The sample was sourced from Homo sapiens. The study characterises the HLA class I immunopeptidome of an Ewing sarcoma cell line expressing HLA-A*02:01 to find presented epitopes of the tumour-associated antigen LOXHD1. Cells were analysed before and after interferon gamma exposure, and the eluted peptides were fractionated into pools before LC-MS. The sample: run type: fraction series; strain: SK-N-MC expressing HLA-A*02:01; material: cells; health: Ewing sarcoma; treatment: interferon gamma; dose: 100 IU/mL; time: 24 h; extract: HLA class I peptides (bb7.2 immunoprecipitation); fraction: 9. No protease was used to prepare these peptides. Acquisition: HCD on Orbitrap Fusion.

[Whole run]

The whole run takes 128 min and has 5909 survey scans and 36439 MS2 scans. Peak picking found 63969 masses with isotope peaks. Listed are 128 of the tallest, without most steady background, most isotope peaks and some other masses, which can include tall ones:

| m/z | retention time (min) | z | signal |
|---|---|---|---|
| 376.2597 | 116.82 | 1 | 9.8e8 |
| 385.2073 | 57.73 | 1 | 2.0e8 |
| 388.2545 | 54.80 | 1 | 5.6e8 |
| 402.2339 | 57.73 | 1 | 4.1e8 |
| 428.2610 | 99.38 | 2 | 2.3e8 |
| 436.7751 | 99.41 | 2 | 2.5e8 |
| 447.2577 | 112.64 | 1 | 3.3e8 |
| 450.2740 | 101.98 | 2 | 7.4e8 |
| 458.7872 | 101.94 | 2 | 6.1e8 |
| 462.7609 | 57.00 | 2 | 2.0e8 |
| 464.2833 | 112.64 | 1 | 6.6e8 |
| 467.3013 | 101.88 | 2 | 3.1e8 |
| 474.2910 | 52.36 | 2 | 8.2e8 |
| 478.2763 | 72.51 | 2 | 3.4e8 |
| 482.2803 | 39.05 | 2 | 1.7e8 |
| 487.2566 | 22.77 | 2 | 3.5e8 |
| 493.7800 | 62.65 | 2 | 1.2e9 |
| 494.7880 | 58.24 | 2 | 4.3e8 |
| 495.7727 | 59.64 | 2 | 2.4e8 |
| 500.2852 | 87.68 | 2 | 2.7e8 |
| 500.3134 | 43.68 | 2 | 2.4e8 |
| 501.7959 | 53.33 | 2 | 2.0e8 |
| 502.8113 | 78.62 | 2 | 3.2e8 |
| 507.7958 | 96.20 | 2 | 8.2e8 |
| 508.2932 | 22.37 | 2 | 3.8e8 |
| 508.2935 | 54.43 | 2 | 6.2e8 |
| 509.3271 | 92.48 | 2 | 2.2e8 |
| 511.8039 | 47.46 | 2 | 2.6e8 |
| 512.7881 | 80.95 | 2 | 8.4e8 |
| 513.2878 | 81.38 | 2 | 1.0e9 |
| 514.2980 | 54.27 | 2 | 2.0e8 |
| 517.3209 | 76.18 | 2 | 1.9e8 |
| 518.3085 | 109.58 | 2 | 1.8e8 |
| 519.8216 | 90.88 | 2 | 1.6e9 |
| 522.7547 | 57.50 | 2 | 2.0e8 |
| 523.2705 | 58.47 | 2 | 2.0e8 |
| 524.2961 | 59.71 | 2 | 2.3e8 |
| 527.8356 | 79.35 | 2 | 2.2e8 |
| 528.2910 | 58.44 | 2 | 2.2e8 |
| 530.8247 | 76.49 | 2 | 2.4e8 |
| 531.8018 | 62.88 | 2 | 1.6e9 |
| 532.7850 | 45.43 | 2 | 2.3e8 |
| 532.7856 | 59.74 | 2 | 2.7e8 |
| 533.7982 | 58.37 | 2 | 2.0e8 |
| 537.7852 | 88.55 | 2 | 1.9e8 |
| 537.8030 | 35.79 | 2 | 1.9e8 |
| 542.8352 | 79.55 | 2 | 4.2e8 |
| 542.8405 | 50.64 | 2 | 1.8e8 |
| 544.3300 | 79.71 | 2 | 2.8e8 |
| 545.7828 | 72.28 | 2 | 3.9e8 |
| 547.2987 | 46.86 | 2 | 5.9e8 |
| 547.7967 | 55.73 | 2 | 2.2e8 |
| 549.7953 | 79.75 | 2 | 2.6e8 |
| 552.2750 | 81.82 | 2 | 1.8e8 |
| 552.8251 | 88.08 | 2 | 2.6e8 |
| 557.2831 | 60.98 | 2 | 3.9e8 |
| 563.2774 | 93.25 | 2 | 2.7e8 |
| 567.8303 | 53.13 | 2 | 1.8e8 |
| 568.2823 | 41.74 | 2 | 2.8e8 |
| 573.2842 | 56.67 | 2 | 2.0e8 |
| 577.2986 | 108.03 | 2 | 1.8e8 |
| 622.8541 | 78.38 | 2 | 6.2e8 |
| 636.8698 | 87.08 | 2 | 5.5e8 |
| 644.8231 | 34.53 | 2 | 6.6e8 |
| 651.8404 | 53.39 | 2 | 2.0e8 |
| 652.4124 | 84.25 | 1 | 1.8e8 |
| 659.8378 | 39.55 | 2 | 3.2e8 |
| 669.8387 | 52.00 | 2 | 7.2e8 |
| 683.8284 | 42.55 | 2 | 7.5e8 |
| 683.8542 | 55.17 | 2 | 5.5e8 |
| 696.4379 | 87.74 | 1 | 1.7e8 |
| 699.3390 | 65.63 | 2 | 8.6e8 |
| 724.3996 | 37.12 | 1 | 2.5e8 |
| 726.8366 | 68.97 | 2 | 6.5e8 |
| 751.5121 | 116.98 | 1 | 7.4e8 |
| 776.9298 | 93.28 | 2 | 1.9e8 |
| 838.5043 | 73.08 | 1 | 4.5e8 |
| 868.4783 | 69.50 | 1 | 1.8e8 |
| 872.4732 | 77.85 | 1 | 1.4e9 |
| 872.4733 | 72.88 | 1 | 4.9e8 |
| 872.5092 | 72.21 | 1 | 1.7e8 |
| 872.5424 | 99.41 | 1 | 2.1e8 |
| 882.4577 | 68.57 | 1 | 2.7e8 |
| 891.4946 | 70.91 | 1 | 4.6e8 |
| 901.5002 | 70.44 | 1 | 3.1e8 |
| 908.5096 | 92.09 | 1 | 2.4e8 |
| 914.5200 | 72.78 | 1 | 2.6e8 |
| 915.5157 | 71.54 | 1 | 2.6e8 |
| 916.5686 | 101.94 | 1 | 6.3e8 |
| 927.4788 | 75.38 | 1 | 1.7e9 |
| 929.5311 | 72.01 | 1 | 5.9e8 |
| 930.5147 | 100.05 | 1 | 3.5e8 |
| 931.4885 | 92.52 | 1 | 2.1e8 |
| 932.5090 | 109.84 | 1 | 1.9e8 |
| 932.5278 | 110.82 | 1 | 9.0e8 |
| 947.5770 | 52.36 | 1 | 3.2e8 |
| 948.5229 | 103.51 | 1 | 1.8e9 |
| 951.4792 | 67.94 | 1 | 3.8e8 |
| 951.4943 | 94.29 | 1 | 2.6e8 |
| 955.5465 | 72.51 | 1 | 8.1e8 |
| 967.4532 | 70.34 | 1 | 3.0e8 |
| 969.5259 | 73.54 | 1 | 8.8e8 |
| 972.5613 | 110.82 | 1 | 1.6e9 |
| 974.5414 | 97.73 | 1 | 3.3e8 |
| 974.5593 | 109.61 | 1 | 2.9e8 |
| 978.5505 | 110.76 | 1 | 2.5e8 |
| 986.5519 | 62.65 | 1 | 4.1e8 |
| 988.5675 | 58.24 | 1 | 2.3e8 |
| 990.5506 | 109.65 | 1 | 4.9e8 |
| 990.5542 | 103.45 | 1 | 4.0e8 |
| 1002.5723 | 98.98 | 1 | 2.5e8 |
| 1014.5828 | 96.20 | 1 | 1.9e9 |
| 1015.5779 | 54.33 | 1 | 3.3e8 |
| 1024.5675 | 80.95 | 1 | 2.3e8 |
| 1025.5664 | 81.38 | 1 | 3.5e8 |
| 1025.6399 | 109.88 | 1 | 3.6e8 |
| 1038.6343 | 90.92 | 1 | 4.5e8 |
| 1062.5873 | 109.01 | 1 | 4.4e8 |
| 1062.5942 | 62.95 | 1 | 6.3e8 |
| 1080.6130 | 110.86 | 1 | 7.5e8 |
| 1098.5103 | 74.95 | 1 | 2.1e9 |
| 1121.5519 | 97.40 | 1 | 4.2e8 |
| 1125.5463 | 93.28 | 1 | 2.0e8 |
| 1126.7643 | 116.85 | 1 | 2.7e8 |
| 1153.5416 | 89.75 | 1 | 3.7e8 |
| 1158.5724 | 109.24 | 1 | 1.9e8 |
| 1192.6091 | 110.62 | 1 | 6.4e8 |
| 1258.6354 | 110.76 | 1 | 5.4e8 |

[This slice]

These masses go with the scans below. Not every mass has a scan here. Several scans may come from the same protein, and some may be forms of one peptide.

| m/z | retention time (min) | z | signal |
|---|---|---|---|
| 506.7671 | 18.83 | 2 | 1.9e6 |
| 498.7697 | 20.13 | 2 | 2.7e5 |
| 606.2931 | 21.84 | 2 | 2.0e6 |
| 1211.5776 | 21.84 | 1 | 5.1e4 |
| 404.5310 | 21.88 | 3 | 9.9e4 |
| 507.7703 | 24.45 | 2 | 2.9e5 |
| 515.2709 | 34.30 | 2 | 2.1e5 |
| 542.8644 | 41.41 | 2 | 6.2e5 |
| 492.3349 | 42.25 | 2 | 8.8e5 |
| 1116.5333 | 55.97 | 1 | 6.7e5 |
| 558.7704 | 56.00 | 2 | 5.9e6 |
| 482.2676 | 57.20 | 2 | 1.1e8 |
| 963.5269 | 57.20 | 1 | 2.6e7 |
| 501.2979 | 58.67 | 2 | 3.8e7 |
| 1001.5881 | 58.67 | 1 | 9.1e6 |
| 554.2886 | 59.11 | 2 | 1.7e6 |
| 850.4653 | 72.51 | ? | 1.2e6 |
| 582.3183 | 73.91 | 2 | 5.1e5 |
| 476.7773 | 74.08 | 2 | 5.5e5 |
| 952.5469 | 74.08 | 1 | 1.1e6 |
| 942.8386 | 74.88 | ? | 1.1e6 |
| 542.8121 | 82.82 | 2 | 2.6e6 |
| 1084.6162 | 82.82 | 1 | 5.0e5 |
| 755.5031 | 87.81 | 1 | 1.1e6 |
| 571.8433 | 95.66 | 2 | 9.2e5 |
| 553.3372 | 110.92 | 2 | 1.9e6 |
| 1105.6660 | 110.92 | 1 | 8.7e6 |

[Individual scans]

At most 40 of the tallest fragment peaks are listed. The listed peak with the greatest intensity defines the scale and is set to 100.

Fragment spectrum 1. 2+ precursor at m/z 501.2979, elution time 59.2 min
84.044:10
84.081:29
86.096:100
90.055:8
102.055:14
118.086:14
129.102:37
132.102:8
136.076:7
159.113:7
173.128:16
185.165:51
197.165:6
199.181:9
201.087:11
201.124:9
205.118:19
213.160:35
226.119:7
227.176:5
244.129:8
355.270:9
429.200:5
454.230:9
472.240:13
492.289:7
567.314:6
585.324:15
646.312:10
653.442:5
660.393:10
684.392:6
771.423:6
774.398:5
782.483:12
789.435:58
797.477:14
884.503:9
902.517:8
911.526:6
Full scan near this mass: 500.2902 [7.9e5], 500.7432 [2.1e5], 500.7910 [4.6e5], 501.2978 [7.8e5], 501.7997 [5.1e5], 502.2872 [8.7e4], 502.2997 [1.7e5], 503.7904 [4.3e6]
Interpreted peaks:
mz,ion
118.086,y1 +V
205.118,y2 +S
660.393,y6
789.435,y7 +E
902.517,y8 +L
213.160,b2 +VL
585.324,b5 +EDK
684.392,b6 +V
797.477,b7 +L
884.503,b8 +S
771.423,y7-H2O
567.314,b5-H2O
185.165,a2
492.289,p-H2O²⁺
173.128,int. LS-CO
201.124,int. LS
244.129,int. DK
472.240,int. EDKV
84.044,imm. E-H2O
84.081,imm. K-NH3
86.096,imm. L/I
102.055,imm. E
Match: VLEDKVLSV
Confidence: firm
Protein: Ras GTPase-activating-like protein IQGAP3 (IQGAP3, Q86VI3)

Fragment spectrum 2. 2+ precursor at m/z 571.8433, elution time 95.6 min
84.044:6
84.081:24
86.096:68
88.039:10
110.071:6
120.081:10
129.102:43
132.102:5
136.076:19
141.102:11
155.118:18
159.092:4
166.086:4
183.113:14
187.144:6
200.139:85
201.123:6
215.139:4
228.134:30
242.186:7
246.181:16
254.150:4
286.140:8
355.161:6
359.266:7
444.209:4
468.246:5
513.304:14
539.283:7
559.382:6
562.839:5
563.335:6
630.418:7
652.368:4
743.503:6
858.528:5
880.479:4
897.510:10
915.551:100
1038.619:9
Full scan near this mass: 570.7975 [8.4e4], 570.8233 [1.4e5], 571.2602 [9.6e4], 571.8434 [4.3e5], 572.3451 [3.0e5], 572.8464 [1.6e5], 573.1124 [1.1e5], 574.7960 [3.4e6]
Interpreted peaks:
mz,ion
246.181,y2 +KV
359.266,y3 +L
559.382,y5 +SI
630.418,y6 +A
743.503,y7 +L
858.528,y8 +D
915.551,y9 +G
228.134,b2 +NI
897.510,b9
513.304,b10²⁺ +K
880.479,b9-NH3
200.139,a2
562.839,p-H2O²⁺
563.335,p-NH3²⁺
183.113,int. SI-H2O
201.123,int. SI
242.186,int. LK
286.140,int. IGD
84.081,imm. K-NH3
86.096,imm. L/I
88.039,imm. D
Match: NIGDLASILKV
Confidence: firm
Protein: Cleavage stimulation factor subunit 3 (CSTF3, Q12996)

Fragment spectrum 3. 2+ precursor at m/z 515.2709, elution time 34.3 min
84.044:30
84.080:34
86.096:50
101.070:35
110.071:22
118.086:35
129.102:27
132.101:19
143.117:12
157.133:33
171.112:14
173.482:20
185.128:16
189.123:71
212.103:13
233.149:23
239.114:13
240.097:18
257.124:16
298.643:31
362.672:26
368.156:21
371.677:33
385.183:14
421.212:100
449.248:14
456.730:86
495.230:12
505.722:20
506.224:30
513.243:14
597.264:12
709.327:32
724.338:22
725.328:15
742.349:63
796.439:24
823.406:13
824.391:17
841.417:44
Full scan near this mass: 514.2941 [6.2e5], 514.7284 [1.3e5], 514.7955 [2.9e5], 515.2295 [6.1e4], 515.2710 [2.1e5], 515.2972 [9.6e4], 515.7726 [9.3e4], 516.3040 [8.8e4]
Interpreted peaks:
mz,ion
118.086,y1 +V
189.123,y2 +A
257.124,b2 +QQ
385.183,b3 +Q
513.243,b4 +Q
742.349,b6 +TQ
841.417,b7 +V
171.112,y2-H2O
239.114,b2-H2O
240.097,b2-NH3
368.156,b3-NH3
495.230,b4-H2O
597.264,b5-NH3
724.338,b6-H2O
725.328,b6-NH3
823.406,b7-H2O
824.391,b7-NH3
101.070,a1
84.044,imm. Q-NH3
Match: QQQQTQVAV
Confidence: firm
Protein: Carboxyl-terminal PDZ ligand of neuronal nitric oxide synthase protein (NOS1AP, O75052)

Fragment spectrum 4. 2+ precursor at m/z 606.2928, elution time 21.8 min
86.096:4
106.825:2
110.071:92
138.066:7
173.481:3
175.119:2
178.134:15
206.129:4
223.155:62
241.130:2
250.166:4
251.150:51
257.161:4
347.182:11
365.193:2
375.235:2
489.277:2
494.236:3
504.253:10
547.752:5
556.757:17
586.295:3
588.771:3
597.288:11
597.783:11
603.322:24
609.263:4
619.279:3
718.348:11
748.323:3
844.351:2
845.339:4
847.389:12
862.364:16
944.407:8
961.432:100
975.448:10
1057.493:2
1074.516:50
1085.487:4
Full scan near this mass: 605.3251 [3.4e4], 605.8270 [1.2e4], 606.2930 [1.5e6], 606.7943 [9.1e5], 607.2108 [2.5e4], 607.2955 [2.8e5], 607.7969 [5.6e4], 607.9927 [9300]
Interpreted peaks:
mz,ion
375.235,y3 +TRV
489.277,y4 +N
603.322,y5 +N
718.348,y6 +D
847.389,y7 +E
961.432,y8 +N
1074.516,y9 +L
251.150,b2 +HL
365.193,b3 +N
494.236,b4 +E
609.263,b5 +D
547.752,b9²⁺
257.161,y2-NH3
586.295,y5-NH3
944.407,y8-NH3
1057.493,y9-NH3
347.182,b3-H2O
223.155,a2
597.288,p-H2O²⁺
597.783,p-NH3²⁺
86.096,imm. L/I
110.071,imm. H
Match: HLNEDNNTRV
Confidence: firm
Protein: Cleavage stimulation factor subunit 3 (CSTF3, Q12996)

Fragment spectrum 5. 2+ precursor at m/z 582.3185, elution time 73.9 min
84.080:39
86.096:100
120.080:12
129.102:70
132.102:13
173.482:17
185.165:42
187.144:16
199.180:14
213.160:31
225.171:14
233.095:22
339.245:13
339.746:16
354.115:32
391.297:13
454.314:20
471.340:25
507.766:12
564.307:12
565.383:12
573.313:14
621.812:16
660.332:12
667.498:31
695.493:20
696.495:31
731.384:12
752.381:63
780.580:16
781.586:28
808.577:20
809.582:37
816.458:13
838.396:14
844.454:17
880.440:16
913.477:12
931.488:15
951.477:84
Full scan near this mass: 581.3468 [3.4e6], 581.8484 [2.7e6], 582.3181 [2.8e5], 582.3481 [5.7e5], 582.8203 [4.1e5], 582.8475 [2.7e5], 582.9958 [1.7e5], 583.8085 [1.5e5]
Interpreted peaks: -
Match: not identified

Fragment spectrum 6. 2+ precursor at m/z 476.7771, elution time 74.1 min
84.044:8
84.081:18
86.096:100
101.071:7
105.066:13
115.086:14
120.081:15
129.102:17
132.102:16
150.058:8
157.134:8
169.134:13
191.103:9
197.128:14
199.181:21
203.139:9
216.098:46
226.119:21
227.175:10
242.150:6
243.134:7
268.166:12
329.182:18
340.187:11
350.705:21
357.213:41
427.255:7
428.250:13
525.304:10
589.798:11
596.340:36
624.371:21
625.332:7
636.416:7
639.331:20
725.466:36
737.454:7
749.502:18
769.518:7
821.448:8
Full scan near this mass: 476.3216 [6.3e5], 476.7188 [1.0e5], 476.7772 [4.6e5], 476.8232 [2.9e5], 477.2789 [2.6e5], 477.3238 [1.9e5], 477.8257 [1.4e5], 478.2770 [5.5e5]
Interpreted peaks:
mz,ion
132.102,y1 +L
357.213,y3 +PQ
428.250,y4 +A
624.371,y6 +PV
737.454,y7 +L
216.098,b2 +SQ
329.182,b3 +L
525.304,b5 +PV
596.340,b6 +A
821.448,b8 +PQ
242.150,y2-H2O
243.134,y2-NH3
340.187,y3-NH3
169.134,int. PV-CO
197.128,int. PV
226.119,int. PQ
268.166,int. PVA
84.044,imm. Q-NH3
86.096,imm. L/I
101.071,imm. Q
Match: SQLPVAPQL
Confidence: firm
Protein: Protein Bop (RTL10, Q7L3V2)

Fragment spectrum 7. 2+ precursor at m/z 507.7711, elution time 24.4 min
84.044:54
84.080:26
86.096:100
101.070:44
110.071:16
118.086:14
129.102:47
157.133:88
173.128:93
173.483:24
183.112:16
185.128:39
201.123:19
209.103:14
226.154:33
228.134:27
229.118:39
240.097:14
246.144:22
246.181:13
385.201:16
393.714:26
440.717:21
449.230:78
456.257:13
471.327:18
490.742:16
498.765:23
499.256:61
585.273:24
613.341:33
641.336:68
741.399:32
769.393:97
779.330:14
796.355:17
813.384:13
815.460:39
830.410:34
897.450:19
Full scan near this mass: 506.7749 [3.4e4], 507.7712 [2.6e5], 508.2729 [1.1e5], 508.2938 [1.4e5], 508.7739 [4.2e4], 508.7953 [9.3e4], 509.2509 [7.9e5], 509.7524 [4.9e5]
Interpreted peaks:
mz,ion
118.086,y1 +V
246.144,y2 +Q
830.410,y7
185.128,b2 +AL
456.257,b4 +DR
641.336,b6 +GQ
769.393,b7 +Q
385.201,b7²⁺
897.450,b8 +Q
449.230,b8²⁺
228.134,y2-H2O
229.118,y2-NH3
813.384,y7-NH3
440.717,b8-NH3²⁺
157.133,a2
613.341,a6
741.399,a7
498.765,p-H2O²⁺
499.256,p-NH3²⁺
84.044,imm. Q-NH3
86.096,imm. L/I
101.070,imm. Q
Match: ALDRGQQQV
Confidence: firm
Protein: Trifunctional enzyme subunit alpha, mitochondrial (HADHA, P40939)

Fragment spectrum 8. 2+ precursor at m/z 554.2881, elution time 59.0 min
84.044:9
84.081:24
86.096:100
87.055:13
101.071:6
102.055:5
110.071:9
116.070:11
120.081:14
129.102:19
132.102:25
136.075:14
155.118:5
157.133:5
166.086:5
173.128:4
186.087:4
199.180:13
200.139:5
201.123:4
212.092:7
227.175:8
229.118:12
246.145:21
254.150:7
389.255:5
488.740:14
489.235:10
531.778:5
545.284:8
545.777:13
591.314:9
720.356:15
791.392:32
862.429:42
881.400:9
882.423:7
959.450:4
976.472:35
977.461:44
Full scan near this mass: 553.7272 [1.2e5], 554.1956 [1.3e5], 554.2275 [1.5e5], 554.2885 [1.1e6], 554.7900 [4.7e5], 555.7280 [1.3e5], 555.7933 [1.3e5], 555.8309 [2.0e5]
Interpreted peaks:
mz,ion
132.102,y1 +I
246.145,y2 +N
389.255,b3 +KLF
591.314,b5 +SD
720.356,b6 +E
791.392,b7 +A
862.429,b8 +A
976.472,b9 +N
488.740,b9²⁺
229.118,y2-NH3
959.450,b9-NH3
545.284,p-H2O²⁺
545.777,p-NH3²⁺
186.087,int. AN
84.044,imm. E-H2O
84.081,imm. K-NH3
86.096,imm. L/I
87.055,imm. N
102.055,imm. E
120.081,imm. F
Match: KLFSDEAANI
Confidence: firm
Protein: Cleavage stimulation factor subunit 3 (CSTF3, Q12996)

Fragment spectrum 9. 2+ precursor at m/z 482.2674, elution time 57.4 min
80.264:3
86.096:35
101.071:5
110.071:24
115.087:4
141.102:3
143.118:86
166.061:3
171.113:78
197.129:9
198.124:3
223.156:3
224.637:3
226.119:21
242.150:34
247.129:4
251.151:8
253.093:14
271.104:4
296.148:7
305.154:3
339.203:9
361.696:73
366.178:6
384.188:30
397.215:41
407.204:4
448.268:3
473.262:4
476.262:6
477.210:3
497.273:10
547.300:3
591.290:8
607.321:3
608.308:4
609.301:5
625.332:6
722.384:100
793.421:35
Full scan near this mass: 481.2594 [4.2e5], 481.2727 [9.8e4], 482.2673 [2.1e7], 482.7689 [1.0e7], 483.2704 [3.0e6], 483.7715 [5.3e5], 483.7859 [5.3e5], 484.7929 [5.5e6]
Interpreted peaks:
mz,ion
247.129,y2 +DL
384.188,y3 +H
497.273,y4 +I
625.332,y5 +Q
722.384,y6 +P
361.696,y6²⁺
793.421,y7 +A
397.215,y7²⁺
171.113,b2 +GL
242.150,b3 +A
339.203,b4 +P
366.178,y3-H2O
607.321,y5-H2O
608.308,y5-NH3
143.118,a2
473.262,p-H2O²⁺
198.124,int. PQ-CO
223.156,int. IH-CO
226.119,int. PQ
251.151,int. IH
253.093,int. HD
476.262,int. PQIH
591.290,int. PQIHD
86.096,imm. L/I
101.071,imm. Q
110.071,imm. H
Match: GLAPQIHDL
Confidence: firm
Protein: Ras GTPase-activating-like protein IQGAP3 (IQGAP3, Q86VI3)

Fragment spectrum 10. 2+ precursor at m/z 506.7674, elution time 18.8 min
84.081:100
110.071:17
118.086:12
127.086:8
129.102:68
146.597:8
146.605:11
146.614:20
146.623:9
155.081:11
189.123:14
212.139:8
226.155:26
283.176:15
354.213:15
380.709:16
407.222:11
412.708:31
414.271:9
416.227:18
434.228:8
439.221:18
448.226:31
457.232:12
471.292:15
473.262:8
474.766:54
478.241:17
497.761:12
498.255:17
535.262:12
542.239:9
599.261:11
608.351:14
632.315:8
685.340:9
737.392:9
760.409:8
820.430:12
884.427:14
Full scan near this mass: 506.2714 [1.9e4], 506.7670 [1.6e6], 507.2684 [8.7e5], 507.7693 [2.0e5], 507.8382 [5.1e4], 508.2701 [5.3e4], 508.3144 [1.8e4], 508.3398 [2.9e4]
Interpreted peaks:
mz,ion
118.086,y1 +V
189.123,y2 +A
414.271,y4 +PK
471.292,y5 +G
608.351,y6 +H
737.392,y7 +E
884.427,y8 +M[Oxidation]
542.239,b4
599.261,b5 +G
412.708,b7²⁺ +PK
448.226,b8²⁺ +A
820.430,y8-CH4SO
212.139,b2-CH4SO
478.241,b4-CH4SO
535.262,b5-CH4SO
632.315,b6-CH4SO
760.409,b7-CH4SO
439.221,b8-H2O²⁺
474.766,p-CH4SO²⁺
497.761,p-H2O²⁺
498.255,p-NH3²⁺
283.176,int. GPK
354.213,int. GPKA
84.081,imm. K-NH3
110.071,imm. H
Match: KM[Oxidation]EHGPKAV
Confidence: firm
Protein: Serum response factor-binding protein 1 (SRFBP1, Q8NEF9)

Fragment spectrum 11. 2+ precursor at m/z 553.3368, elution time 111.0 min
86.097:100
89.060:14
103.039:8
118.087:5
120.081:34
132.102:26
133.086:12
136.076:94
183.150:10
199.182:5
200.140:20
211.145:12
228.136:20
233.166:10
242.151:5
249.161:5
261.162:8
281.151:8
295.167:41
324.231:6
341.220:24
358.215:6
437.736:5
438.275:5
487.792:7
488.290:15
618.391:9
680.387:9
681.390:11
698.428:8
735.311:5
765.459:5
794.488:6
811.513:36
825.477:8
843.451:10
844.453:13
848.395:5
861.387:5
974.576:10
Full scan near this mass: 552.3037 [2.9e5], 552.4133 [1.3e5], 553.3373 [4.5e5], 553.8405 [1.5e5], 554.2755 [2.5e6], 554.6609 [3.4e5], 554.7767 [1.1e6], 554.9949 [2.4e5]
Interpreted peaks:
mz,ion
132.102,y1 +L
295.167,y2 +Y
618.391,y5 +PII
765.459,y6 +F
228.136,b2 +NL
341.220,b3 +L
488.290,b4 +F
698.428,b6 +PI
811.513,b7 +I
974.576,b8 +Y
794.488,b7-NH3
200.140,a2
183.150,int. PI-CO
211.145,int. PI
233.166,int. LF-CO
261.162,int. LF
324.231,int. PII
358.215,int. LFP
86.097,imm. L/I
120.081,imm. F
136.076,imm. Y
Match: NLLFPIIYL
Confidence: firm
Protein: Large neutral amino acids transporter small subunit 2 (SLC7A8, Q9UHI5)

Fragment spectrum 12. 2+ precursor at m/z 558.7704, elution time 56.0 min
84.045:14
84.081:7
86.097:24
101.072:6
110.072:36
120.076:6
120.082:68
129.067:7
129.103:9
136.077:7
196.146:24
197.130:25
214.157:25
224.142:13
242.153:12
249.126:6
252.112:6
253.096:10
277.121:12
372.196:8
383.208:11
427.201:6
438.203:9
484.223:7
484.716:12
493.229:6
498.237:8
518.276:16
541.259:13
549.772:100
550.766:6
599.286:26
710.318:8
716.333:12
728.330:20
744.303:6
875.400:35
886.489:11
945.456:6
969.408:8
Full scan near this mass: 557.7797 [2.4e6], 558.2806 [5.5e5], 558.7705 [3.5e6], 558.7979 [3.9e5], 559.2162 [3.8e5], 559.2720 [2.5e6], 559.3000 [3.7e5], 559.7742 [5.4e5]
Interpreted peaks:
mz,ion
383.208,y3 +HNL
498.237,y4 +D
599.286,y5 +T
728.330,y6 +E
875.400,y7 +F
438.203,y7²⁺
242.153,b2 +QL
493.229,b8²⁺
710.318,y6-H2O
224.142,b2-H2O
372.196,b3-NH3
716.333,b6-H2O
427.201,b7-H2O²⁺
484.223,b8-H2O²⁺
484.716,b8-NH3²⁺
101.072,a1
214.157,a2
549.772,p-H2O²⁺
249.126,int. FE-CO
252.112,int. HN
253.096,int. DH
277.121,int. FE
84.045,imm. E-H2O
86.097,imm. L/I
110.072,imm. H
120.082,imm. F
Match: QLFETDHNL
Confidence: firm
Protein: RWD domain-containing protein 1 (RWDD1, Q9H446)

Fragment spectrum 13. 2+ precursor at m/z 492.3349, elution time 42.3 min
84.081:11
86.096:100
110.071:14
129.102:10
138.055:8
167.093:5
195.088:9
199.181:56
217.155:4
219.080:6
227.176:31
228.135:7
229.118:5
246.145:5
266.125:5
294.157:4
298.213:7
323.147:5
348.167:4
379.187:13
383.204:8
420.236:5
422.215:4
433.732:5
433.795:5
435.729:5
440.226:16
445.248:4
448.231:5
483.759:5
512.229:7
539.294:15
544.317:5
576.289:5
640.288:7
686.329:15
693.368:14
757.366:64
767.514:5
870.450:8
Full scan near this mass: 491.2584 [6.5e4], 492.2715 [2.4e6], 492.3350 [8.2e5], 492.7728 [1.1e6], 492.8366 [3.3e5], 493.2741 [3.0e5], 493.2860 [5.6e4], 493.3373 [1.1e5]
Interpreted peaks:
mz,ion
217.155,y2 +VV
227.176,b2 +LI
767.514,b7
433.795,b8²⁺ +V
199.181,a2
84.081,imm. K-NH3
86.096,imm. L/I
Match: LIQGKVKVV
Confidence: speculative
Not ruled out: KQGKVIIVV [speculative]
More than one peptide fits the precursor and some of the fragments.
Likely interfering peptide: LLAM[Oxidation]VGHQV (2+, m/z 492.27): y2 246.145, b3 298.213, y3 383.204, y4 440.226, b4 445.248, y5 539.294, b5 544.317, y6 686.329, y7 757.366, y8 870.450

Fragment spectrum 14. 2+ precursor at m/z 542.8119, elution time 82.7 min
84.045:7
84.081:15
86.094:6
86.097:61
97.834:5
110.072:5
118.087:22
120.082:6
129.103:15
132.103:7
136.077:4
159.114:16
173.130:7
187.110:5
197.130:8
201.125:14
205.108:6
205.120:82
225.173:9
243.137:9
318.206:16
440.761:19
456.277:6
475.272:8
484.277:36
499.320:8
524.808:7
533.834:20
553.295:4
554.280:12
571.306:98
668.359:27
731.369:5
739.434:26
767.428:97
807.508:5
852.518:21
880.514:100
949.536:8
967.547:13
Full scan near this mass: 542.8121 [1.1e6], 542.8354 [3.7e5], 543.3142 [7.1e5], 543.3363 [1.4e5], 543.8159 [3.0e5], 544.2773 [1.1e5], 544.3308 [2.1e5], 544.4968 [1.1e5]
Interpreted peaks:
mz,ion
118.087,y1 +V
205.120,y2 +S
318.206,y3 +L
456.277,b3 +RIW
571.306,b4 +D
668.359,b5 +P
767.428,b6 +V
880.514,b7 +L
440.761,b7²⁺
967.547,b8 +S
484.277,b8²⁺
187.110,y2-H2O
553.295,b4-H2O
554.280,b4-NH3
949.536,b8-H2O
475.272,b8-H2O²⁺
739.434,a6
852.518,a7
173.130,int. LS-CO
197.130,int. PV
201.125,int. LS
86.097,imm. L/I
Match: RIWDPVLSV
Confidence: firm
Protein: Stomatin-like protein 1 (STOML1, Q9UBI4)

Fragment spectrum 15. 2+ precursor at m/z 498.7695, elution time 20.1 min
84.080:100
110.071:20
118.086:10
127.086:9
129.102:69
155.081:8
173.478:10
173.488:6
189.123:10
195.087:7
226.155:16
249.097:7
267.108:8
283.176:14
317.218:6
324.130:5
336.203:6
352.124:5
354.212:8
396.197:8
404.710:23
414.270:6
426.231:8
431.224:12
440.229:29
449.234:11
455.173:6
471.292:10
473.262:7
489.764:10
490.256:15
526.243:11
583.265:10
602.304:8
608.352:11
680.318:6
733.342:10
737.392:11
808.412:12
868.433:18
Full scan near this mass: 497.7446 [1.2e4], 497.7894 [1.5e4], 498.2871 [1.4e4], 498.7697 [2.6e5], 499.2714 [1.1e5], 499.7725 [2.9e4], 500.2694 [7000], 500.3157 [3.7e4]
Relative to scan 10, the neutral mass is about 16.00 Da lighter. The peaks in common include that scan's y1, y2, y4, y5, y6 and y7. Moved by the same mass, divided by the ion's charge: that scan's b4 to 526.243, b5 to 583.265, b7²⁺ to 404.710, b8²⁺ to 440.229, y8 to 868.433.
Interpreted peaks:
mz,ion
118.086,y1 +V
189.123,y2 +A
317.218,y3 +K
414.270,y4 +P
471.292,y5 +G
608.352,y6 +H
737.392,y7 +E
868.433,y8 +M
526.243,b4
583.265,b5 +G
680.318,b6 +P
808.412,b7 +K
404.710,b7²⁺
440.229,b8²⁺ +A
396.197,b7-NH3²⁺
431.224,b8-H2O²⁺
489.764,p-H2O²⁺
490.256,p-NH3²⁺
127.086,int. GP-CO
155.081,int. GP
195.087,int. HG
226.155,int. PK
249.097,int. EH-H2O
267.108,int. EH
283.176,int. GPK
324.130,int. EHG
354.212,int. GPKA
455.173,int. MEHG
84.080,imm. K-NH3
110.071,imm. H
Match: KMEHGPKAV
Confidence: firm
Protein: Serum response factor-binding protein 1 (SRFBP1, Q8NEF9)

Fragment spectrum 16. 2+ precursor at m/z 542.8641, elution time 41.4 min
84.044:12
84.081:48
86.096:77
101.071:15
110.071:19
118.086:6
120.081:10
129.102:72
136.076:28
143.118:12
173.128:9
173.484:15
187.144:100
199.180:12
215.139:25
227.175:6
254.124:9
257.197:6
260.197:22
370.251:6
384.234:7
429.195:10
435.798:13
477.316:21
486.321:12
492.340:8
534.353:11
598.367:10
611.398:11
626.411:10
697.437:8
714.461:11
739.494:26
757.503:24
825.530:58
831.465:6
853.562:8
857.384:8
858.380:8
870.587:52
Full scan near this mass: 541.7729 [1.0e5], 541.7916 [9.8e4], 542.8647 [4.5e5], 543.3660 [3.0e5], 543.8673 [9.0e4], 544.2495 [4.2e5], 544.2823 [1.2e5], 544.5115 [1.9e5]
Interpreted peaks:
mz,ion
260.197,y2 +KL
757.503,y6
870.587,y7 +L
435.798,y7²⁺
492.340,y8²⁺ +L
215.139,b2 +TL
598.367,b5 +LNR
697.437,b6 +V
825.530,b7 +K
477.316,b8²⁺ +K
853.562,y7-NH3
187.144,a2
534.353,p-NH3²⁺
199.180,int. LL-CO
227.175,int. LL
257.197,int. KK
384.234,int. LNR
84.081,imm. K-NH3
86.096,imm. L/I
Match: TLLNRVKKL
Confidence: firm
Protein: Phosphatidylserine lipase ABHD16A (ABHD16A, O95870)

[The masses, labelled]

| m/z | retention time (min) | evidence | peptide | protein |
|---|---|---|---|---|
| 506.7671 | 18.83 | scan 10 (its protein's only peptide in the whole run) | KM[Oxidation]EHGPKAV | SRFBP1 (rests on one peptide) |
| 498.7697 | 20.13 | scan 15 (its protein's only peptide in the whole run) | KMEHGPKAV | SRFBP1 (rests on one peptide) |
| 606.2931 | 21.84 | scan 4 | HLNEDNNTRV | CSTF3 |
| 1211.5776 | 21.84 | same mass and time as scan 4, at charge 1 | HLNEDNNTRV | CSTF3 |
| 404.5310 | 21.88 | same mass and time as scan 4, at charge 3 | HLNEDNNTRV | CSTF3 |
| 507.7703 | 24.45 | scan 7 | ALDRGQQQV | HADHA |
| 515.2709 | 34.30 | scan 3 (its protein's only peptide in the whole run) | QQQQTQVAV | NOS1AP (rests on one peptide) |
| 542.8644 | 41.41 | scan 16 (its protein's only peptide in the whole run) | TLLNRVKKL | ABHD16A (rests on one peptide) |
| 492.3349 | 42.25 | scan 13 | LIQGKVKVV (only a guess) | - |
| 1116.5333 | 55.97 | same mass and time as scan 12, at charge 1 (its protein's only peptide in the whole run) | QLFETDHNL | RWDD1 (rests on one peptide) |
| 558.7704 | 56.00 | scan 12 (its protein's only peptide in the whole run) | QLFETDHNL | RWDD1 (rests on one peptide) |
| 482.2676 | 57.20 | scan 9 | GLAPQIHDL | IQGAP3 |
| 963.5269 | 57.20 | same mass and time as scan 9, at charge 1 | GLAPQIHDL | IQGAP3 |
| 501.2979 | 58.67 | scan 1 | VLEDKVLSV | IQGAP3 |
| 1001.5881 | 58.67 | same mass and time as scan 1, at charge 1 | VLEDKVLSV | IQGAP3 |
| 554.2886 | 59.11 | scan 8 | KLFSDEAANI | CSTF3 |
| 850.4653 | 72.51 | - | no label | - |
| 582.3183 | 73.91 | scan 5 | no label | - |
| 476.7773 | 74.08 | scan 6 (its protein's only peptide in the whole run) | SQLPVAPQL | RTL10 (rests on one peptide) |
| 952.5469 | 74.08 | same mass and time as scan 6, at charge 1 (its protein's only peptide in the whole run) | SQLPVAPQL | RTL10 (rests on one peptide) |
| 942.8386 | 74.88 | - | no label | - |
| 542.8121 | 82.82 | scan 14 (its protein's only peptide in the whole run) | RIWDPVLSV | STOML1 (rests on one peptide) |
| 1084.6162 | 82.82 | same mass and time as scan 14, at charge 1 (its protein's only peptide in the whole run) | RIWDPVLSV | STOML1 (rests on one peptide) |
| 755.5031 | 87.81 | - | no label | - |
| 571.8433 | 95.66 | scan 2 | NIGDLASILKV | CSTF3 |
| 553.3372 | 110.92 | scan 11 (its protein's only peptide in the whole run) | NLLFPIIYL | SLC7A8 (rests on one peptide) |
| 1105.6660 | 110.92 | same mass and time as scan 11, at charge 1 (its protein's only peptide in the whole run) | NLLFPIIYL | SLC7A8 (rests on one peptide) |

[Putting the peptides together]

- Scans 1 and 9: 2 peptides of Ras GTPase-activating-like protein IQGAP3 (IQGAP3, Q86VI3). These scans cover residues 153-161 and 1063-1071 of its 1631 residues.
- Scans 2, 4 and 8: 3 peptides of Cleavage stimulation factor subunit 3 (CSTF3, Q12996). These scans cover residues 318-327, 456-465 and 494-504 of its 717 residues.